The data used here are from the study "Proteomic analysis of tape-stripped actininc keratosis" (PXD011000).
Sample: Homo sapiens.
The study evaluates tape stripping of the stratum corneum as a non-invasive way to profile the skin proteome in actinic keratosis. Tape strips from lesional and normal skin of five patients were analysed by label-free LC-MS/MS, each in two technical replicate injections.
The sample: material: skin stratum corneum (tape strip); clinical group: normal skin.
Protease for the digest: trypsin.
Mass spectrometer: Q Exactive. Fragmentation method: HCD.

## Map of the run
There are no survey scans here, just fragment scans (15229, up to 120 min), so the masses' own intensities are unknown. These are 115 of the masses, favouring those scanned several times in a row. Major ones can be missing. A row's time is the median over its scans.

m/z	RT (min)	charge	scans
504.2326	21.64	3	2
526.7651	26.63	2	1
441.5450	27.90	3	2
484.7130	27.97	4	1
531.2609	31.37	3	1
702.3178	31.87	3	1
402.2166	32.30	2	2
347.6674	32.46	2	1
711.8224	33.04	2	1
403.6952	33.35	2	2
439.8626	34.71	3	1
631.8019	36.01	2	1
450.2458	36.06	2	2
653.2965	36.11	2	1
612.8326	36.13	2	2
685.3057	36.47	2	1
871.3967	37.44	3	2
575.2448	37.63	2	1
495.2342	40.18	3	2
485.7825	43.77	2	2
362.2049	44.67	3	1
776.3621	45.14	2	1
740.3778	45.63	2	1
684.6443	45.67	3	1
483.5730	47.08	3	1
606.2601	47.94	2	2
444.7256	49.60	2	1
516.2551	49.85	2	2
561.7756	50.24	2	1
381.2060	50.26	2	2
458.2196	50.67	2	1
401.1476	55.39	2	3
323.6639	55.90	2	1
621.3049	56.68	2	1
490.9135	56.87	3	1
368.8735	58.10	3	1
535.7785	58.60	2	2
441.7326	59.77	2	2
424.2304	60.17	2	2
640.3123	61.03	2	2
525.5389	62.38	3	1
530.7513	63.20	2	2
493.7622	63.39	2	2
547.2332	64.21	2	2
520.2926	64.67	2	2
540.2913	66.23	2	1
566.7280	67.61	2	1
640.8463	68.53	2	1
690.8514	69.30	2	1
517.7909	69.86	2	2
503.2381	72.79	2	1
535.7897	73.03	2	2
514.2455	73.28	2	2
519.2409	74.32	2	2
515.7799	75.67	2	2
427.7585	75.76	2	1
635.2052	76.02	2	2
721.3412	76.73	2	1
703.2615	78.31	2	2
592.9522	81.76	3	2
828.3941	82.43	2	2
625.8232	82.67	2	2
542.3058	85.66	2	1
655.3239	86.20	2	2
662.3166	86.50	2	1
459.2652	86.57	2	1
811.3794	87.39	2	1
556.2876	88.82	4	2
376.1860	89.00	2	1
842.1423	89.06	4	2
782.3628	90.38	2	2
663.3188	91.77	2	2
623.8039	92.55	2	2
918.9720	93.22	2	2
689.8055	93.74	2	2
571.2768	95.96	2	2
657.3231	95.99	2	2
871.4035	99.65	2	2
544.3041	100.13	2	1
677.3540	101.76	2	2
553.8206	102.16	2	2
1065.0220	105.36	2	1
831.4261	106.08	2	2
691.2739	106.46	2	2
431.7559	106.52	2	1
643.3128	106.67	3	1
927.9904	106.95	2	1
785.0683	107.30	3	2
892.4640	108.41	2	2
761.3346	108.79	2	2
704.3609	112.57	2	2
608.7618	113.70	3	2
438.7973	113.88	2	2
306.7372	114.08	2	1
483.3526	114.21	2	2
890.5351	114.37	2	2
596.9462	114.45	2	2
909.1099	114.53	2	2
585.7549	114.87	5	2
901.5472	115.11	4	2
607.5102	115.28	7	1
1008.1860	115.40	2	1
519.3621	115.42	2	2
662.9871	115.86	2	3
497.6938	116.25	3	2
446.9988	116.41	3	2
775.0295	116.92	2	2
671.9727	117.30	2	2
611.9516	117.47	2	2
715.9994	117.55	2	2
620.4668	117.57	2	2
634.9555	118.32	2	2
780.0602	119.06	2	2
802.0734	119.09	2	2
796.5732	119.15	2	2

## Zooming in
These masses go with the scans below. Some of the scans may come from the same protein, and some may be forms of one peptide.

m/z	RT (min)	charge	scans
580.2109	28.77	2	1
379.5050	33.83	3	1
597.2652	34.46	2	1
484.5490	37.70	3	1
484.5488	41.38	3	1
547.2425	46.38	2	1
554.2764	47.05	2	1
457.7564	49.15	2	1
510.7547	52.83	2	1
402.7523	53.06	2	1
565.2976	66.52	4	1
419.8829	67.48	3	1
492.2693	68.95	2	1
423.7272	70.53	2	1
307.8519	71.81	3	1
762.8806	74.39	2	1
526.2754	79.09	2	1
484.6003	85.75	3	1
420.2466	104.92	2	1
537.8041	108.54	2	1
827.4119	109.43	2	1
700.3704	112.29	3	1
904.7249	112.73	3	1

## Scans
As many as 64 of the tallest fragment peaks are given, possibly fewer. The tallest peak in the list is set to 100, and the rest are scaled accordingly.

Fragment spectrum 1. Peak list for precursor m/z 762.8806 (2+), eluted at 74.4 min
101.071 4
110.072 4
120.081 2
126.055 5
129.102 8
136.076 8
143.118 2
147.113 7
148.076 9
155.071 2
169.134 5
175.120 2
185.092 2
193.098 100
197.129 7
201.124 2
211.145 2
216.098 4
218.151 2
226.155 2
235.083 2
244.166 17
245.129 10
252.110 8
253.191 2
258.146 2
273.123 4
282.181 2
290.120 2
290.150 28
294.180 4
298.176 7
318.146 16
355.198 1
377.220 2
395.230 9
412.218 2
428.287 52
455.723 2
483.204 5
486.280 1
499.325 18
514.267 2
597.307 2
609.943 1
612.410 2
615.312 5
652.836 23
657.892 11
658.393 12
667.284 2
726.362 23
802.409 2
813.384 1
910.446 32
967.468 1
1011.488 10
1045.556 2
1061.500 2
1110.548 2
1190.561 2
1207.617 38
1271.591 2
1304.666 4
Suggested sequence: [Carbamidomethyl]-YPPVTPSPPC[Carbamidomethyl]QPK 85%
From: Small proline-rich protein 2B (SPRR2B, P35325) (or a close relative)
Ions assigned: {"101.071": "Q immonium", "129.102": "y1-H2O", "136.076": "Y immonium", "147.113": "y1", "169.134": "internal-PV-CO", "185.092": "internal-PS", "193.098": "a1", "197.129": "internal-PV", "201.124": "internal-VT", "226.155": "y2-H2O", "244.166": "y2", "290.150": "a2", "294.180": "internal-PPV", "298.176": "internal-PVT", "318.146": "b2", "355.198": "y3-NH3", "395.230": "internal-PPVT", "455.723": "y8++", "483.204": "internal-PPC[Carbamidomethyl]Q", "514.267": "b4", "597.307": "b5-H2O", "615.312": "b5", "652.836": "y12++", "667.284": "internal-PSPPC[Carbamidomethyl]Q", "726.362": "y6", "813.384": "y7", "910.446": "y8", "1011.488": "y9", "1110.548": "y10", "1207.617": "y11", "1304.666": "y12"}

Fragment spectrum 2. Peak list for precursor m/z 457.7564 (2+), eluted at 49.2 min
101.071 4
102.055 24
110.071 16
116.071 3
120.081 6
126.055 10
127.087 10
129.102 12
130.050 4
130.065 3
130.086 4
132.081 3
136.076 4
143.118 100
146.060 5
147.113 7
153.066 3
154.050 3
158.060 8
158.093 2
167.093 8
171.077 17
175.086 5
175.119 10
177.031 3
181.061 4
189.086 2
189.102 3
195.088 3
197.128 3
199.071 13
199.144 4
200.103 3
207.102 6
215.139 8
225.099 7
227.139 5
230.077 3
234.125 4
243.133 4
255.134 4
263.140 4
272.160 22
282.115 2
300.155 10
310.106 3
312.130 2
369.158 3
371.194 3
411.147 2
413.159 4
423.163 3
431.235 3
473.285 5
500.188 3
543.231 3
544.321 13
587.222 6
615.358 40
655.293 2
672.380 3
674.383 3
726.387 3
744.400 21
Suggested sequence: [Carbamidomethyl]-LEAAAQVR 60%
From: Puromycin-sensitive aminopeptidase (NPEPPS, P55786) (or a close relative), if the peptide is right
Ions assigned: {"101.071": "Q immonium", "102.055": "E immonium", "143.118": "a1", "158.093": "y1-NH3", "175.119": "y1", "200.103": "internal-AQ", "272.160": "a2", "300.155": "b2", "371.194": "b3", "473.285": "y4", "544.321": "y5", "615.358": "y6", "726.387": "y7-H2O", "744.400": "y7"}

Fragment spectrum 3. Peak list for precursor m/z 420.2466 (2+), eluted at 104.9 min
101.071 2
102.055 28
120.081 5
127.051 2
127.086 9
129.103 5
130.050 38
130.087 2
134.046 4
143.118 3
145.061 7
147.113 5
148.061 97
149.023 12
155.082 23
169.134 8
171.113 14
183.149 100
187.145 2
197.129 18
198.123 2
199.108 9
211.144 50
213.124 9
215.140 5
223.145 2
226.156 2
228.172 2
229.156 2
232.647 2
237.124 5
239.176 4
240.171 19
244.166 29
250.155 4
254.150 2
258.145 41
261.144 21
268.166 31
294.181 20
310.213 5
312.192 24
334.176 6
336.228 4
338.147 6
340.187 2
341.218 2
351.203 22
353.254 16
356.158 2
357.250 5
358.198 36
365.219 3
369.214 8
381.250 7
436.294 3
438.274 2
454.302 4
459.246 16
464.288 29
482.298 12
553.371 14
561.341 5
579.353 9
Suggested sequence: IGPITPLE 99%
From: Bleomycin hydrolase (BLMH, Q13867)
Ions assigned: {"102.055": "E immonium", "130.050": "y1-H2O", "143.118": "a2", "148.061": "y1", "171.113": "b2", "240.171": "a3", "250.155": "b3-H2O", "261.144": "y2", "268.166": "b3", "294.181": "internal-PIT-H2O", "312.192": "internal-PIT", "340.187": "y3-H2O", "353.254": "a4", "358.198": "y3", "369.214": "internal-GPIT", "381.250": "b4", "454.302": "a5", "459.246": "y4", "464.288": "b5-H2O", "482.298": "b5", "561.341": "b6-H2O", "579.353": "b6"}

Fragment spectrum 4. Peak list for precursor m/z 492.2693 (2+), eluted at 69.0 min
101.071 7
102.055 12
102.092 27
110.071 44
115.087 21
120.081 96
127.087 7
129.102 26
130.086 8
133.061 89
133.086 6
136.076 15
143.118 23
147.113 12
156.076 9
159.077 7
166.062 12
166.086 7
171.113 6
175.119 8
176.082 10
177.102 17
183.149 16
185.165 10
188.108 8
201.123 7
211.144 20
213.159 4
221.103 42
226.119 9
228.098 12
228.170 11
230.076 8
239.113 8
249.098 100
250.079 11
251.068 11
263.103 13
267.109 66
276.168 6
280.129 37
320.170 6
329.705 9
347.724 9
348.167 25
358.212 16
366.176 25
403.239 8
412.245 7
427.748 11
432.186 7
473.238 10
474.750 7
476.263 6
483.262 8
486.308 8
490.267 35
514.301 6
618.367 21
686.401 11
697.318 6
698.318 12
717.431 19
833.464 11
Suggested sequence: EHVKPLFN 99%
From: Bleomycin hydrolase (BLMH, Q13867)
Ions assigned: {"102.055": "a1", "110.071": "H immonium", "120.081": "F immonium", "133.061": "y1", "183.149": "internal-PL-CO", "211.144": "internal-PL", "228.170": "internal-VK", "239.113": "a2", "249.098": "b2-H2O", "263.103": "y2-NH3", "267.109": "b2", "280.129": "y2", "348.167": "b3-H2O", "358.212": "internal-PLF", "366.176": "b3", "427.748": "y7++", "473.238": "y4-NH3", "476.263": "b4-H2O", "483.262": "prec-H2O++", "486.308": "internal-KPLF", "490.267": "y4", "618.367": "y5", "686.401": "b6-H2O", "717.431": "y6", "833.464": "b7-H2O"}

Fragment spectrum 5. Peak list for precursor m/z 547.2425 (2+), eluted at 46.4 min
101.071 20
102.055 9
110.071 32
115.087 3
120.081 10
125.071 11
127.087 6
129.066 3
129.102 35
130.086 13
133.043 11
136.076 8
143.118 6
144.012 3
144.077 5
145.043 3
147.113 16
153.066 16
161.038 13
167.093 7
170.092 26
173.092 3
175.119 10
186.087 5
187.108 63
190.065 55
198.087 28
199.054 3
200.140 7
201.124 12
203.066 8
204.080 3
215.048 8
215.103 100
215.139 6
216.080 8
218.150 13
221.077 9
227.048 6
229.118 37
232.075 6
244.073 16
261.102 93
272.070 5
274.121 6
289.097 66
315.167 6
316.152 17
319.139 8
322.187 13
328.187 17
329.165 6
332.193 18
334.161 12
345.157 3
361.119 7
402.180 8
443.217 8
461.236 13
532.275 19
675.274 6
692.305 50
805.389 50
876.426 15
Suggested sequence: [Carbamidomethyl]-C[Carbamidomethyl]ALC[Carbamidomethyl]AENAK 75%
From: Serine protease inhibitor Kazal-type 5 (SPINK5, Q9NQ38), if the peptide is right
Ions assigned: {"102.055": "E immonium", "129.102": "y1-H2O", "130.086": "y1-NH3", "133.043": "C(cam) immonium", "147.113": "y1", "186.087": "internal-NA", "190.065": "a1", "200.140": "y2-H2O", "201.124": "y2-NH3", "204.080": "internal-C[Carbamidomethyl]A-CO", "218.150": "y2", "232.075": "internal-C[Carbamidomethyl]A", "261.102": "a2", "274.121": "internal-LC[Carbamidomethyl]", "289.097": "b2", "315.167": "y3-NH3", "332.193": "y3", "345.157": "internal-ALC[Carbamidomethyl]", "361.119": "internal-C[Carbamidomethyl]AE", "402.180": "b3", "461.236": "y4", "532.275": "y5", "675.274": "y6-NH3", "692.305": "y6", "805.389": "y7", "876.426": "y8"}

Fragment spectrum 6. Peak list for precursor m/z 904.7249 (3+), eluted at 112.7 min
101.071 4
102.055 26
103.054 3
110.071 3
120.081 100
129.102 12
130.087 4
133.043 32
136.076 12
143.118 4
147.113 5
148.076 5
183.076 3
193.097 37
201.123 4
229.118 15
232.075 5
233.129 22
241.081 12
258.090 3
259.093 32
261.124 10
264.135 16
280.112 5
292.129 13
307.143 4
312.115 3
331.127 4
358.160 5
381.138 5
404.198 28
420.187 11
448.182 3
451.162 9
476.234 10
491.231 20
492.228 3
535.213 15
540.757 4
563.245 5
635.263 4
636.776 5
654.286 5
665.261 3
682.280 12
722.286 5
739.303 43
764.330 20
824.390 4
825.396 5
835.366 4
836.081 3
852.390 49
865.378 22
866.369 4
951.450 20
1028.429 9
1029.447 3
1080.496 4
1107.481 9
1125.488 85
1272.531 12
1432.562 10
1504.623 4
Suggested sequence: [Carbamidomethyl]-YAQDFGLVEEAC[Carbamidomethyl]FPYTGTDSPC[Carbamidomethyl]K 70%
From: Dipeptidyl peptidase 1 (CTSC, P53634), if the peptide is right
Ions assigned: {"101.071": "Q immonium", "102.055": "E immonium", "120.081": "F immonium", "129.102": "y1-H2O", "130.087": "y1-NH3", "133.043": "C(cam) immonium", "136.076": "Y immonium", "147.113": "y1", "193.097": "a1", "201.123": "internal-VE-CO", "229.118": "internal-VE", "232.075": "internal-AC[Carbamidomethyl]", "233.129": "internal-PY-CO", "241.081": "internal-EE-H2O", "258.090": "internal-PC[Carbamidomethyl]", "259.093": "internal-EE", "261.124": "internal-PY", "264.135": "a2", "292.129": "b2", "307.143": "y2", "358.160": "internal-VEE", "404.198": "y3", "420.187": "b3", "448.182": "internal-QDFG", "491.231": "y4", "535.213": "b4", "563.245": "y10++", "635.263": "internal-PYTGTD", "636.776": "y11++", "654.286": "a5", "665.261": "b5-NH3", "682.280": "b5", "722.286": "b6-NH3", "739.303": "b6", "764.330": "y7", "824.390": "a7", "835.366": "b7-NH3", "852.390": "b7", "865.378": "y8", "951.450": "b8", "1028.429": "y9", "1080.496": "b9", "1107.481": "y10-H2O", "1125.488": "y10", "1432.562": "y12"}

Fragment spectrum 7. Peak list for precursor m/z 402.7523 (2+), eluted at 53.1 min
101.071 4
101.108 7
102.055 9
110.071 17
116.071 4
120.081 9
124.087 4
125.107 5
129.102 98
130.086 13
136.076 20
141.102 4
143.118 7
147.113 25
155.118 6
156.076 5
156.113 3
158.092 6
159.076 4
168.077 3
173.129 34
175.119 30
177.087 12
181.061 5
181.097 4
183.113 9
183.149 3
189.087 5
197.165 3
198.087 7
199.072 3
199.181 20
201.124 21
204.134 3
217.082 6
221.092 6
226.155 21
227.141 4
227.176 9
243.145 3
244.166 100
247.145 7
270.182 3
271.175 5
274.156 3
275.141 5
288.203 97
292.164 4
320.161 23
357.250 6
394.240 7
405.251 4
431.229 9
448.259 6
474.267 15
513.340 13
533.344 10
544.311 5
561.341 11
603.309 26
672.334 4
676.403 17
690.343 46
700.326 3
Suggested sequence: KYGVIPK 99%
From: Bleomycin hydrolase (BLMH, Q13867)
Ions assigned: {"101.108": "a1", "129.102": "y1-H2O", "130.086": "y1-NH3", "136.076": "Y immonium", "147.113": "y1", "226.155": "y2-H2O", "227.141": "y2-NH3", "244.166": "y2", "270.182": "internal-GVI", "274.156": "b2-H2O", "275.141": "b2-NH3", "292.164": "b2", "320.161": "internal-YGV", "357.250": "y3", "394.240": "prec-NH3++", "431.229": "b4-NH3", "448.259": "b4", "513.340": "y5", "533.344": "a5", "544.311": "b5-NH3", "561.341": "b5", "676.403": "y6"}

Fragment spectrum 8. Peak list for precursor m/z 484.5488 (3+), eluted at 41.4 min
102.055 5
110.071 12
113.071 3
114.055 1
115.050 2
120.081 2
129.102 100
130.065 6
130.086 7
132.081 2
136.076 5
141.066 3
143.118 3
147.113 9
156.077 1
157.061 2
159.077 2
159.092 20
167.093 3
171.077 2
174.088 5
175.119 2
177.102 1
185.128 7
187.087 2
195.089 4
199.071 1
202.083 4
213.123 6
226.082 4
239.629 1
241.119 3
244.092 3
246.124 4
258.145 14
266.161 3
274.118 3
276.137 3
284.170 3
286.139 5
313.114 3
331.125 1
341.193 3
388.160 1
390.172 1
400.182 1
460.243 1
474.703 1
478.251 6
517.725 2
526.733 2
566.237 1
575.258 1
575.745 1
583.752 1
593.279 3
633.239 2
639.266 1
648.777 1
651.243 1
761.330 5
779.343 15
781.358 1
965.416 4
Suggested sequence: [Carbamidomethyl]-VENSWGEDHGHK 70%; or VE[Carbamidomethyl]NSWGEDHGHK 5%
Same sequence; the site is what is uncertain.
From: Bleomycin hydrolase (BLMH, Q13867), if the peptide is right
Ions assigned (top candidate): {"102.055": "E immonium", "110.071": "H immonium", "129.102": "a1", "130.086": "y1-NH3", "147.113": "y1", "159.092": "W immonium", "167.093": "internal-HG-CO", "174.088": "internal-NS-CO", "195.089": "internal-HG", "202.083": "internal-NS", "226.082": "internal-EN-H2O", "239.629": "y4++", "244.092": "internal-EN", "246.124": "internal-SW-CO", "258.145": "a2", "266.161": "y2-H2O", "274.118": "internal-SW", "284.170": "y2", "286.139": "b2", "313.114": "internal-ENS-H2O", "331.125": "internal-ENS", "341.193": "y3", "388.160": "internal-NSW", "390.172": "y7++", "400.182": "b3", "460.243": "y4-H2O", "474.703": "y8-NH3++", "478.251": "y4", "517.725": "y9-H2O++", "526.733": "y9++", "583.752": "y10++", "593.279": "y5", "639.266": "y11-H2O++", "761.330": "y7-H2O", "779.343": "y7", "965.416": "y8"}

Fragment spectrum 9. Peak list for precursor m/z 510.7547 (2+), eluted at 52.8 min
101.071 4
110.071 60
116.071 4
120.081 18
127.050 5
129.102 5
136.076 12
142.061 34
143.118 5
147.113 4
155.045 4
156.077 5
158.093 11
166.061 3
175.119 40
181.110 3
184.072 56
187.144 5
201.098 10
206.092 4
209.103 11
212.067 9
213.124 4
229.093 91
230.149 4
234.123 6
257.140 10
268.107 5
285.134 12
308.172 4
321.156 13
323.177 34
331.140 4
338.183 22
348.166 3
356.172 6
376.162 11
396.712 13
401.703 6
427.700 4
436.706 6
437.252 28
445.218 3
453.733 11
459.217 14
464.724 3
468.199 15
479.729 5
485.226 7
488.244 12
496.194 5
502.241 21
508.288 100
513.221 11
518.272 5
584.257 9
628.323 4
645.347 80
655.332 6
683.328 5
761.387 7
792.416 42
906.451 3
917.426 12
Suggested sequence: [Carbamidomethyl]-GNFHAVYR 85%
From: Protein S100-A8 (S100A8, P05109)
Ions assigned: {"110.071": "H immonium", "120.081": "F immonium", "136.076": "Y immonium", "158.093": "y1-NH3", "175.119": "y1", "181.110": "internal-HA-CO", "201.098": "a2", "209.103": "internal-HA", "212.067": "b2-NH3", "229.093": "b2", "257.140": "internal-FH-CO", "285.134": "internal-FH", "308.172": "internal-HAV", "321.156": "y2-NH3", "323.177": "y5++", "338.183": "y2", "348.166": "a3", "356.172": "internal-FHA", "376.162": "b3", "396.712": "y6++", "437.252": "y3", "445.218": "y7-NH3++", "453.733": "y7++", "485.226": "a4", "496.194": "b4-NH3", "502.241": "prec-NH3++", "508.288": "y4", "513.221": "b4", "584.257": "b5", "628.323": "y5-NH3", "645.347": "y5", "655.332": "a6", "683.328": "b6", "792.416": "y6", "906.451": "y7"}

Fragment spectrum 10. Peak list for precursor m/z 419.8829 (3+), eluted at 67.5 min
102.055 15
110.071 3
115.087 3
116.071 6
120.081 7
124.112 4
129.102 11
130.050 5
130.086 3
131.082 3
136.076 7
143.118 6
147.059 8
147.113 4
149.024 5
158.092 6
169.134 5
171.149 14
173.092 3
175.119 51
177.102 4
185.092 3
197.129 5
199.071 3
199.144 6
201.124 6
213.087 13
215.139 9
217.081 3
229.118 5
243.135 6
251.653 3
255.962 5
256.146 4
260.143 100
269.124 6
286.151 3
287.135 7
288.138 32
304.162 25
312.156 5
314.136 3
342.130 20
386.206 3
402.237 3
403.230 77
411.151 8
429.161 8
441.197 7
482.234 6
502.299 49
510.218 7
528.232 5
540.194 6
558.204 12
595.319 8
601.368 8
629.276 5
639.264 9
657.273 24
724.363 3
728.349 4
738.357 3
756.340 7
Suggested sequence: VPDESEVVVER 98%
From: Protein-glutamine gamma-glutamyltransferase E (TGM3, Q08188)
Ions assigned: {"102.055": "E immonium", "158.092": "y1-NH3", "169.134": "a2", "171.149": "internal-VV-CO", "175.119": "y1", "185.092": "internal-PD-CO", "197.129": "b2", "199.071": "internal-ES-H2O", "199.144": "internal-VV", "201.124": "internal-EV-CO", "213.087": "internal-PD", "217.081": "internal-ES", "229.118": "internal-EV", "251.653": "y4++", "286.151": "y2-H2O", "287.135": "y2-NH3", "304.162": "y2", "312.156": "b3", "342.130": "internal-PDE", "386.206": "y3-NH3", "403.230": "y3", "429.161": "internal-PDES", "441.197": "b4", "502.299": "y4", "510.218": "b5-H2O", "528.232": "b5", "558.204": "internal-PDESE", "601.368": "y5", "629.276": "a6", "639.264": "b6-H2O", "657.273": "b6", "728.349": "a7", "756.340": "b7"}

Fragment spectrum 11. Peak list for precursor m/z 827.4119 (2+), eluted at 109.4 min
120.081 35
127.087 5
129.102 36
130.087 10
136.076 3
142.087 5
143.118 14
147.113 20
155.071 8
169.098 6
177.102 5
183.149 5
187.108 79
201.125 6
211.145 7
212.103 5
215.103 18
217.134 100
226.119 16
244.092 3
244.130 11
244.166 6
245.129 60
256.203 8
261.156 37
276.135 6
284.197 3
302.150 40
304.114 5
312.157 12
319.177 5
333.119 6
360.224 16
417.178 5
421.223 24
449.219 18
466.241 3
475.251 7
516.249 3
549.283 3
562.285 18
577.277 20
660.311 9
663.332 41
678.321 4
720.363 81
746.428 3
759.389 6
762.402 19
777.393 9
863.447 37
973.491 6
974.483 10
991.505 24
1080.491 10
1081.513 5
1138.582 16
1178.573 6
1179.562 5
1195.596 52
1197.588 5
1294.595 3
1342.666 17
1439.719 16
Suggested sequence: DVPFGFQTVTSDVNK 99%
From: Serpin B5 (SERPINB5, P36952)
Ions assigned: {"120.081": "F immonium", "129.102": "y1-H2O", "130.087": "y1-NH3", "147.113": "y1", "187.108": "a2", "201.125": "internal-TV", "215.103": "b2", "217.134": "internal-PF-CO", "244.130": "y2-NH3", "245.129": "internal-PF", "261.156": "y2", "276.135": "internal-FQ", "302.150": "internal-PFG", "304.114": "internal-TSD", "312.157": "b3", "360.224": "y3", "449.219": "internal-PFGF", "475.251": "y4", "516.249": "b5", "562.285": "y5", "577.277": "internal-PFGFQ", "663.332": "y6", "678.321": "internal-PFGFQT", "720.363": "y13++", "762.402": "y7", "863.447": "y8", "974.483": "y9-NH3", "1138.582": "y10", "1178.573": "y11-NH3", "1179.562": "b11", "1195.596": "y11", "1294.595": "b12", "1342.666": "y12", "1439.719": "y13"}

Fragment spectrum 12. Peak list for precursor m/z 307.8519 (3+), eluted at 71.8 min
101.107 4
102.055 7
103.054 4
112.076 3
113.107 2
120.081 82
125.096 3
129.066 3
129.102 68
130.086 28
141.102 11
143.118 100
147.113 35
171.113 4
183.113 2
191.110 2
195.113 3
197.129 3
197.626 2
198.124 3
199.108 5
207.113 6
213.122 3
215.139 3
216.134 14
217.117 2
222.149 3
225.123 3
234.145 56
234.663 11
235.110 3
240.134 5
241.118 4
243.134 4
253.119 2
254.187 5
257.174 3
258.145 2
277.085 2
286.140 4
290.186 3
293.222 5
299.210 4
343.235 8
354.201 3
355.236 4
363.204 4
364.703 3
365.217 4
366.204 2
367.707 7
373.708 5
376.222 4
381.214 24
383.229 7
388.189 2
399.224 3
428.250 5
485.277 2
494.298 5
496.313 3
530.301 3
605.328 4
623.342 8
Suggested sequence: [Carbamidomethyl]-IKELFSK 90%
From: Serpin B12 (SERPINB12, Q96P63)
Ions assigned: {"101.107": "K immonium", "102.055": "E immonium", "120.081": "F immonium", "129.102": "y1-H2O", "130.086": "y1-NH3", "141.102": "b2-H2O++", "143.118": "a1", "147.113": "y1", "171.113": "b1", "191.110": "y3++", "215.139": "internal-EL-CO", "216.134": "y2-H2O", "217.117": "y2-NH3", "225.123": "internal-EL-H2O", "234.145": "y2", "240.134": "internal-KE-H2O", "243.134": "internal-EL", "258.145": "internal-KE", "299.210": "b2", "363.204": "y3-H2O", "367.707": "y6-NH3++", "376.222": "y6++", "381.214": "y3", "428.250": "b3", "494.298": "y4", "605.328": "y5-H2O", "623.342": "y5"}

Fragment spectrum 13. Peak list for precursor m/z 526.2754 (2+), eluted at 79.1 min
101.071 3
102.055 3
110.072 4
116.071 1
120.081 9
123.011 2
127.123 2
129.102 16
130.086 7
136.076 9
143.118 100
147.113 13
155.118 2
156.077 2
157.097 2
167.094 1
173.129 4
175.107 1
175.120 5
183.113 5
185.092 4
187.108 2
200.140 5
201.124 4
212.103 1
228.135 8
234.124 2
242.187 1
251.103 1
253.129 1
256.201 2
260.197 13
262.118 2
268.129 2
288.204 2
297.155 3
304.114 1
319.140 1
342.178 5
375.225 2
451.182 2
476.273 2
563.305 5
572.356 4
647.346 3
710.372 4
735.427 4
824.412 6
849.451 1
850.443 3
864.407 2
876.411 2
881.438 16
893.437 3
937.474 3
Suggested sequence: [Carbamidomethyl]-IGNFSTDIK 85%
From: Plastin-2 (LCP1, P13796)
Ions assigned: {"120.081": "F immonium", "129.102": "y1-H2O", "130.086": "y1-NH3", "143.118": "a1", "147.113": "y1", "200.140": "a2", "228.135": "b2", "234.124": "internal-NF-CO", "242.187": "y2-H2O", "260.197": "y2", "262.118": "internal-NF", "304.114": "internal-STD", "319.140": "internal-GNF", "342.178": "b3", "375.225": "y3", "451.182": "internal-FSTD", "476.273": "y4", "563.305": "y5", "710.372": "y6", "824.412": "y7", "864.407": "y8-NH3", "881.438": "y8"}

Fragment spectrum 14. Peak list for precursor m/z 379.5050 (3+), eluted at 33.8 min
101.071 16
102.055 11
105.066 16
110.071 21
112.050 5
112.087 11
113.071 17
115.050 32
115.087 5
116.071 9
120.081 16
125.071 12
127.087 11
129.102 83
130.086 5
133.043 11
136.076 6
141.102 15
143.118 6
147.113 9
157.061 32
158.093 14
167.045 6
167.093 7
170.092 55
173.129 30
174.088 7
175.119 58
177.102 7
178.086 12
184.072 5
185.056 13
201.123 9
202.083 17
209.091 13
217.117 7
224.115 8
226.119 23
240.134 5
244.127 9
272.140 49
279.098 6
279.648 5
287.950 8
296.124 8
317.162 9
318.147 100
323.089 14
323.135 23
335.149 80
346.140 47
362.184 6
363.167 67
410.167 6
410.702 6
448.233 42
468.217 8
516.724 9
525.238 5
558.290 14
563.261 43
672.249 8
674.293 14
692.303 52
Suggested sequence: SNDKEDLC[Carbamidomethyl]R 99%
From: Serine protease inhibitor Kazal-type 5 (SPINK5, Q9NQ38)
Ions assigned: {"102.055": "E immonium", "112.087": "R-NH3 immonium", "133.043": "C(cam) immonium", "158.093": "y1-NH3", "174.088": "a2", "175.119": "y1", "184.072": "b2-H2O", "185.056": "b2-NH3", "202.083": "b2", "335.149": "y2", "410.702": "y6++", "448.233": "y3", "468.217": "y7++", "516.724": "y8-NH3++", "525.238": "y8++", "563.261": "y4", "672.249": "b6-NH3", "674.293": "y5-H2O", "692.303": "y5"}

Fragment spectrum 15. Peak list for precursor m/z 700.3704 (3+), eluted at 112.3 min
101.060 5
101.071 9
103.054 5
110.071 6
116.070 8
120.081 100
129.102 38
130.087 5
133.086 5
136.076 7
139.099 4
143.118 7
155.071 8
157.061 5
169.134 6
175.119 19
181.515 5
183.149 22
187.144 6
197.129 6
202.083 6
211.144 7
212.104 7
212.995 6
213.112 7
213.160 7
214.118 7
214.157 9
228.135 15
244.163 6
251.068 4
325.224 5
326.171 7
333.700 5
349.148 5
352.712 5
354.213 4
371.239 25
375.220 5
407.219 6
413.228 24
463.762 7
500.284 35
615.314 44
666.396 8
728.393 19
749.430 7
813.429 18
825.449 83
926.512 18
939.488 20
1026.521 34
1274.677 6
Suggested sequence: KPVNVQM[Oxidation]LFSNPLDEPVR 99%
From: Protein-glutamine gamma-glutamyltransferase E (TGM3, Q08188)
Ions assigned: {"101.071": "Q immonium", "120.081": "F immonium", "169.134": "internal-PV-CO", "175.119": "y1", "183.149": "internal-PL-CO", "197.129": "internal-PV", "202.083": "internal-SN", "211.144": "internal-PL", "212.104": "internal-NP", "214.118": "internal-VN", "228.135": "internal-VQ", "325.224": "b3", "326.171": "internal-PLD", "333.700": "b6++", "354.213": "y3-NH3", "371.239": "y3", "407.219": "b7++", "413.228": "y7++", "463.762": "b8++", "500.284": "y4", "615.314": "y5", "666.396": "b6", "728.393": "y6", "749.430": "b7-CH4SO", "813.429": "b7", "825.449": "y7", "926.512": "b8", "939.488": "y8", "1026.521": "y9"}

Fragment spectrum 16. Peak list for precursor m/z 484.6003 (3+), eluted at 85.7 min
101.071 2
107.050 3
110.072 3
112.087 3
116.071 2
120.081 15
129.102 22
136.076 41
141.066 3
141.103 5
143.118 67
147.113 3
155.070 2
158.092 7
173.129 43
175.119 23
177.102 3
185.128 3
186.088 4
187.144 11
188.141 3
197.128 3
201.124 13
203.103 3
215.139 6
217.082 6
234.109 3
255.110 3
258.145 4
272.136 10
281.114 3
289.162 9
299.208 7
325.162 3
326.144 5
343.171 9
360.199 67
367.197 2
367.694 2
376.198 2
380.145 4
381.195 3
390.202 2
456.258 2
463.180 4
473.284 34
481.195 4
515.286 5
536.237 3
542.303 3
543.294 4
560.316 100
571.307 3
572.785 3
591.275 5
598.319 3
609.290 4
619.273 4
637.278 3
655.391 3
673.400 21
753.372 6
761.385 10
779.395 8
Suggested sequence: [Carbamidomethyl]-IKTDYTLSIANR 70%
From: Serpin B12 (SERPINB12, Q96P63), if the peptide is right
Ions assigned: {"112.087": "R-NH3 immonium", "136.076": "Y immonium", "141.103": "b2-H2O++", "143.118": "a1", "158.092": "y1-NH3", "173.129": "internal-LS-CO", "175.119": "y1", "185.128": "internal-IA", "186.088": "internal-AN", "187.144": "internal-TL-CO", "197.128": "internal-TL-H2O", "201.124": "internal-LS", "215.139": "internal-TL", "217.082": "internal-TD", "258.145": "b4++", "272.136": "y2-NH3", "289.162": "y2", "299.208": "b2", "343.171": "y3-NH3", "360.199": "y3", "380.145": "internal-TDY", "381.195": "b6-H2O++", "390.202": "b6++", "456.258": "y4-NH3", "473.284": "y4", "481.195": "internal-TDYT", "515.286": "b4", "542.303": "y5-H2O", "543.294": "y5-NH3", "560.316": "y5", "655.391": "y6-H2O", "673.400": "y6", "761.385": "b6-H2O", "779.395": "b6"}

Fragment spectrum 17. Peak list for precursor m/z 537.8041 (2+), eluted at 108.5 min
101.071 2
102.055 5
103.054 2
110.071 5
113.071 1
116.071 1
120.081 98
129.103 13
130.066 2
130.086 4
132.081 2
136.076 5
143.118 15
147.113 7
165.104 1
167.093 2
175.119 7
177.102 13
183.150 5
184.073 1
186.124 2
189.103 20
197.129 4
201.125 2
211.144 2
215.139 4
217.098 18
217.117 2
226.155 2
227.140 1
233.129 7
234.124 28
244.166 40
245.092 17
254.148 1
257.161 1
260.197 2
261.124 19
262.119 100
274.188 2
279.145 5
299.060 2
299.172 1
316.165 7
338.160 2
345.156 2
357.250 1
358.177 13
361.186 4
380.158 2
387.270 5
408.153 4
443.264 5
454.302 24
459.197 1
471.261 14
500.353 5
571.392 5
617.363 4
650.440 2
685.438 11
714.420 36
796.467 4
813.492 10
Suggested sequence: FNVPYPLPK 99%
From: Puromycin-sensitive aminopeptidase (NPEPPS, P55786) (or a close relative)
Ions assigned: {"120.081": "F immonium", "129.103": "y1-H2O", "130.086": "y1-NH3", "136.076": "Y immonium", "147.113": "y1", "183.150": "internal-PL-CO", "197.129": "internal-VP", "211.144": "internal-PL", "226.155": "y2-H2O", "227.140": "y2-NH3", "233.129": "internal-PY-CO", "234.124": "a2", "244.166": "y2", "245.092": "b2-NH3", "261.124": "internal-PY", "262.119": "b2", "357.250": "y3", "358.177": "internal-PYP", "361.186": "b3", "454.302": "y4", "471.261": "internal-PYPL", "617.363": "y5", "714.420": "y6", "796.467": "y7-NH3", "813.492": "y7"}

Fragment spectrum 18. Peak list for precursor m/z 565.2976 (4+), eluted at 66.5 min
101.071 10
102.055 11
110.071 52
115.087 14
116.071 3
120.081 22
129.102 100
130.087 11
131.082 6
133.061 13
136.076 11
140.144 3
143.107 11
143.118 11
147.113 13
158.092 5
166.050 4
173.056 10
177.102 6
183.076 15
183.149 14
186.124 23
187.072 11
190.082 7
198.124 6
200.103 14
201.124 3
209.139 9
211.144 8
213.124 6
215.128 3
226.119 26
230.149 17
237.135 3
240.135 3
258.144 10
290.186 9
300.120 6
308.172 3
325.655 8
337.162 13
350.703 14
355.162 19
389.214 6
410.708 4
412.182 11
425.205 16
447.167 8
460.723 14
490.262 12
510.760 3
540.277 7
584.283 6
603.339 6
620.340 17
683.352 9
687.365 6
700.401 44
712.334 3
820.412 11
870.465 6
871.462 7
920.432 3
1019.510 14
Suggested sequence: AQHVFQ[Deamidated]HAVPQEGKPITNQK 70%
From: Bleomycin hydrolase (BLMH, Q13867), if the peptide is right
Ions assigned: {"101.071": "Q immonium", "102.055": "E immonium", "110.071": "H immonium", "120.081": "F immonium", "129.102": "y1-H2O", "130.087": "y1-NH3", "147.113": "y1", "183.076": "b2-NH3", "200.103": "b2", "258.144": "y2-NH3", "308.172": "internal-HAV", "337.162": "b3", "350.703": "y6++", "355.162": "internal-PQE", "389.214": "y3", "412.182": "internal-PQEG", "425.205": "b7++", "460.723": "b8++", "490.262": "y4", "540.277": "internal-PQEGK", "603.339": "y5", "620.340": "y11++", "700.401": "y6", "712.334": "b6", "920.432": "b8", "1019.510": "b9"}

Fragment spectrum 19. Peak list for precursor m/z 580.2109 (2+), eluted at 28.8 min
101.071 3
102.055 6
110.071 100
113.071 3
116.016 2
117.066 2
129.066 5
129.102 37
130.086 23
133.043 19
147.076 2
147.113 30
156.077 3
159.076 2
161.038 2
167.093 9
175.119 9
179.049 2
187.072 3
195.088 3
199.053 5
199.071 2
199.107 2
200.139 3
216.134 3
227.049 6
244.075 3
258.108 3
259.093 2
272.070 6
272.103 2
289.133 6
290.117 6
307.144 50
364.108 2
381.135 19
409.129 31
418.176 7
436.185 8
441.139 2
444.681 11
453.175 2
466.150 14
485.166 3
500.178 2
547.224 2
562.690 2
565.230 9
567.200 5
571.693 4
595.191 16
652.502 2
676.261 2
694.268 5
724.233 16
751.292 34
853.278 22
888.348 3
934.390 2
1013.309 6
Suggested sequence: C[Carbamidomethyl]Q[Ammonia-loss]HGEEEC[Carbamidomethyl]K 90%
From: Gamma-interferon-inducible lysosomal thiol reductase (IFI30, P13284)
Ions assigned: {"102.055": "E immonium", "110.071": "H immonium", "129.102": "y1-H2O", "130.086": "y1-NH3", "133.043": "a1", "147.113": "y1", "159.076": "internal-GE-CO", "167.093": "internal-HG-CO", "187.072": "internal-GE", "195.088": "internal-HG", "244.075": "a2", "259.093": "internal-EE", "272.070": "b2", "289.133": "y2-H2O", "290.117": "y2-NH3", "307.144": "y2", "381.135": "a3", "409.129": "b3", "418.176": "y3-H2O", "436.185": "y3", "444.681": "y7++", "453.175": "internal-HGEE", "466.150": "b4", "547.224": "y4-H2O", "565.230": "y4", "567.200": "a5", "571.693": "prec-NH3++", "595.191": "b5", "676.261": "y5-H2O", "694.268": "y5", "724.233": "b6", "751.292": "y6", "853.278": "b7", "888.348": "y7", "1013.309": "b8"}

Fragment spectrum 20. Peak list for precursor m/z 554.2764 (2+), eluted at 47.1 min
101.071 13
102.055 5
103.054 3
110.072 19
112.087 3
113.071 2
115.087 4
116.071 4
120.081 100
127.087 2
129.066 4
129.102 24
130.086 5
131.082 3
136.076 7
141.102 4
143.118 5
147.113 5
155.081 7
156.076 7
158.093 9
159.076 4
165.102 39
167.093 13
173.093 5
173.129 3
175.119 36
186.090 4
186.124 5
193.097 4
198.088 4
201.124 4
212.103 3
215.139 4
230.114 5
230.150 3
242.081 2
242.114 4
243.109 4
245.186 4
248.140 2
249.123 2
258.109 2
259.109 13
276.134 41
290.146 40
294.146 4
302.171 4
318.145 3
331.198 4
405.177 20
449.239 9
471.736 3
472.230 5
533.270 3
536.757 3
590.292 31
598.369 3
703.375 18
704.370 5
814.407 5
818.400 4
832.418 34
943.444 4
Suggested sequence: FQEIGKDDR 99%
From: Serpin B12 (SERPINB12, Q96P63)
Ions assigned: {"101.071": "Q immonium", "102.055": "E immonium", "112.087": "R-NH3 immonium", "120.081": "F immonium", "158.093": "y1-NH3", "175.119": "y1", "186.124": "internal-GK", "230.114": "internal-QE-CO", "248.140": "a2", "258.109": "internal-QE", "259.109": "b2-NH3", "276.134": "b2", "290.146": "y2", "405.177": "b3", "471.736": "y8-H2O++", "472.230": "y8-NH3++", "533.270": "y4", "590.292": "y5", "703.375": "b6", "814.407": "y7-H2O", "818.400": "b7", "832.418": "y7", "943.444": "y8-NH3"}

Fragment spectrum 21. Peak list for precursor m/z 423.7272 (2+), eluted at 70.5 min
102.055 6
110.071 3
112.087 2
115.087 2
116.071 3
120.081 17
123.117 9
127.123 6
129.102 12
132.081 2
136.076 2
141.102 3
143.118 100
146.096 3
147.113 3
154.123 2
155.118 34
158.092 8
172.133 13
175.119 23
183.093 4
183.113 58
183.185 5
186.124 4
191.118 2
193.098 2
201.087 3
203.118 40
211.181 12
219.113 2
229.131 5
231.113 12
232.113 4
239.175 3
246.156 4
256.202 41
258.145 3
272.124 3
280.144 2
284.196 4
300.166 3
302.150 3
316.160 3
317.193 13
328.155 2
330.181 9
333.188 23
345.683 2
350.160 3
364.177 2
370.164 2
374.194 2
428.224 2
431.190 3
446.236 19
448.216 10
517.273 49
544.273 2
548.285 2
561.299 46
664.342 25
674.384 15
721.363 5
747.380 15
Suggested sequence: [Delta:H(2)C(2)]-VGFAEAAR 80%
From: Cathepsin D (CTSD, P07339), if the peptide is right
Ions assigned: {"102.055": "E immonium", "112.087": "R-NH3 immonium", "120.081": "F immonium", "155.118": "a2", "158.092": "y1-NH3", "175.119": "y1", "183.113": "b2", "229.131": "y2-NH3", "246.156": "y2", "272.124": "internal-AEA", "300.166": "y3-NH3", "317.193": "y3", "330.181": "b3", "428.224": "y4-H2O", "446.236": "y4", "517.273": "y5", "664.342": "y6", "721.363": "y7"}

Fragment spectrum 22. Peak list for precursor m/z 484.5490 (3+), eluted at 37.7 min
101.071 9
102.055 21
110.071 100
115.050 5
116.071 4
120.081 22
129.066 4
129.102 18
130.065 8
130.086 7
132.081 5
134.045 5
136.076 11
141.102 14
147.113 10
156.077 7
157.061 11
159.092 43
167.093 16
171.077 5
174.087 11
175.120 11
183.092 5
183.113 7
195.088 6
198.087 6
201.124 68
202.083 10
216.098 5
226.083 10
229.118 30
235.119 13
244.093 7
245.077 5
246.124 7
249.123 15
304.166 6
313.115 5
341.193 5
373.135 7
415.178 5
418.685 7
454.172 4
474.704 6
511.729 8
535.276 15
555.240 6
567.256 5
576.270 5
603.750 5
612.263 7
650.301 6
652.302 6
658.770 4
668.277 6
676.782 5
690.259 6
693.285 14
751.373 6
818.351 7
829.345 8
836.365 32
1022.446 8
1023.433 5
Suggested sequence: VENSWGEDH[Carbamidomethyl]GHK 45%; or VENSWGEDHGH[Carbamidomethyl]K 30%
Same sequence; the site is what is uncertain.
From: Bleomycin hydrolase (BLMH, Q13867), if the peptide is right
Ions assigned (top candidate): {"102.055": "E immonium", "110.071": "H immonium", "129.102": "y1-H2O", "130.086": "y1-NH3", "147.113": "y1", "159.092": "W immonium", "167.093": "internal-GH-CO", "174.087": "internal-NS-CO", "195.088": "internal-GH", "201.124": "a2", "202.083": "internal-NS", "216.098": "internal-EN-CO", "226.083": "internal-EN-H2O", "229.118": "b2", "244.093": "internal-EN", "245.077": "internal-ED", "341.193": "y3", "418.685": "y7++", "511.729": "y8++", "535.276": "y4", "555.240": "y9++", "603.750": "y10-NH3++", "612.263": "y10++", "650.301": "y5", "668.277": "y11-NH3++", "676.782": "y11++", "818.351": "y7-H2O", "836.365": "y7", "1022.446": "y8"}

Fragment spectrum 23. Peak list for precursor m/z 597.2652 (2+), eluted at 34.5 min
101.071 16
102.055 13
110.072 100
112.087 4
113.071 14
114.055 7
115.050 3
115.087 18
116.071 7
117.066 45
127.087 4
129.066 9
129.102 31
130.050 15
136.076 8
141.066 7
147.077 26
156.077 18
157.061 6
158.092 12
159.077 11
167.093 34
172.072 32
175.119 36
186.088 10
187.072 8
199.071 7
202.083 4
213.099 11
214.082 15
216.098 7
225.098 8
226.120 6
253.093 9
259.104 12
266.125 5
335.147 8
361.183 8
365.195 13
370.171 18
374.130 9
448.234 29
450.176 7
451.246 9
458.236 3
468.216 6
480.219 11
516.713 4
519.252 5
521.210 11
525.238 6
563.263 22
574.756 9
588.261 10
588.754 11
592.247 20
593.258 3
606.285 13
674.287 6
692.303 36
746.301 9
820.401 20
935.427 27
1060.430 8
Compared with scan 14, the neutral mass is about 57.02 Da heavier. Recurring here: scan 14's y1, y2, y3, y4, y5, y7++ and y8++. Moved by the same mass: that scan's b2 to 259.104.
Suggested sequence: [Carbamidomethyl]-SNDKEDLC[Carbamidomethyl]R 90%
From: Serine protease inhibitor Kazal-type 5 (SPINK5, Q9NQ38)
Ions assigned: {"102.055": "E immonium", "112.087": "R-NH3 immonium", "117.066": "a1", "158.092": "y1-NH3", "175.119": "y1", "259.104": "b2", "335.147": "y2", "374.130": "b3", "448.234": "y3", "468.216": "y7++", "525.238": "y8++", "563.263": "y4", "588.261": "prec-H2O++", "588.754": "prec-NH3++", "674.287": "y5-H2O", "692.303": "y5", "746.301": "b6", "820.401": "y6", "935.427": "y7"}

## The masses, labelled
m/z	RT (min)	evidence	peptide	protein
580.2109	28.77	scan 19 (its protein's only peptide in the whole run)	C[Carbamidomethyl]Q[Ammonia-loss]HGEEEC[Carbamidomethyl]K	IFI30 (rests on one peptide)
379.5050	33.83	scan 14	SNDKEDLC[Carbamidomethyl]R	SPINK5
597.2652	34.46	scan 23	[Carbamidomethyl]-SNDKEDLC[Carbamidomethyl]R	SPINK5
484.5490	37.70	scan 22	VENSWGEDH[Carbamidomethyl]GHK (only a guess)	BLMH, if the peptide is right
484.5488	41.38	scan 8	[Carbamidomethyl]-VENSWGEDHGHK (uncertain)	BLMH, if the peptide is right
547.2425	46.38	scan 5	[Carbamidomethyl]-C[Carbamidomethyl]ALC[Carbamidomethyl]AENAK (uncertain)	SPINK5, if the peptide is right
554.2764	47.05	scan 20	FQEIGKDDR	SERPINB12
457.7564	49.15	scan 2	[Carbamidomethyl]-LEAAAQVR (uncertain)	NPEPPS (or a close relative), if the peptide is right
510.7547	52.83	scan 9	[Carbamidomethyl]-GNFHAVYR	S100A8
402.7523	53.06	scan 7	KYGVIPK	BLMH
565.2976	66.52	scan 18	AQHVFQ[Deamidated]HAVPQEGKPITNQK (uncertain)	BLMH, if the peptide is right
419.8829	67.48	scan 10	VPDESEVVVER	TGM3
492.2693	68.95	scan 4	EHVKPLFN	BLMH
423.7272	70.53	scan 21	[Delta:H(2)C(2)]-VGFAEAAR (uncertain)	CTSD, if the peptide is right
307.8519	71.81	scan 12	[Carbamidomethyl]-IKELFSK	SERPINB12
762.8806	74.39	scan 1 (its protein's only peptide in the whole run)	[Carbamidomethyl]-YPPVTPSPPC[Carbamidomethyl]QPK	SPRR2B (or a close relative) (rests on one peptide)
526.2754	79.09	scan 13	[Carbamidomethyl]-IGNFSTDIK	LCP1
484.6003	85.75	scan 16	[Carbamidomethyl]-IKTDYTLSIANR (uncertain)	SERPINB12, if the peptide is right
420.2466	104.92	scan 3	IGPITPLE	BLMH
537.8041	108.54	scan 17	FNVPYPLPK	NPEPPS (or a close relative)
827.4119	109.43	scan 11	DVPFGFQTVTSDVNK	SERPINB5
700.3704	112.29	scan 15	KPVNVQM[Oxidation]LFSNPLDEPVR	TGM3
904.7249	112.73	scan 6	[Carbamidomethyl]-YAQDFGLVEEAC[Carbamidomethyl]FPYTGTDSPC[Carbamidomethyl]K (uncertain)	CTSC, if the peptide is right

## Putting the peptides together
- Scans 3, 4 and 7: 3 peptides of Bleomycin hydrolase (BLMH, Q13867). These scans cover residues 156-162, 245-252 and 256-263 of its 455 residues. Scans 8, 18 and 22 may belong here too.
- Scans 10 and 15: 2 peptides of Protein-glutamine gamma-glutamyltransferase E (TGM3, Q08188). These scans cover residues 578-588 and 609-626 of its 693 residues.
- Scans 12 and 20: 2 peptides of Serpin B12 (SERPINB12, Q96P63). These scans cover residues 16-24 and 170-176 of its 405 residues. Scan 16 may belong here too.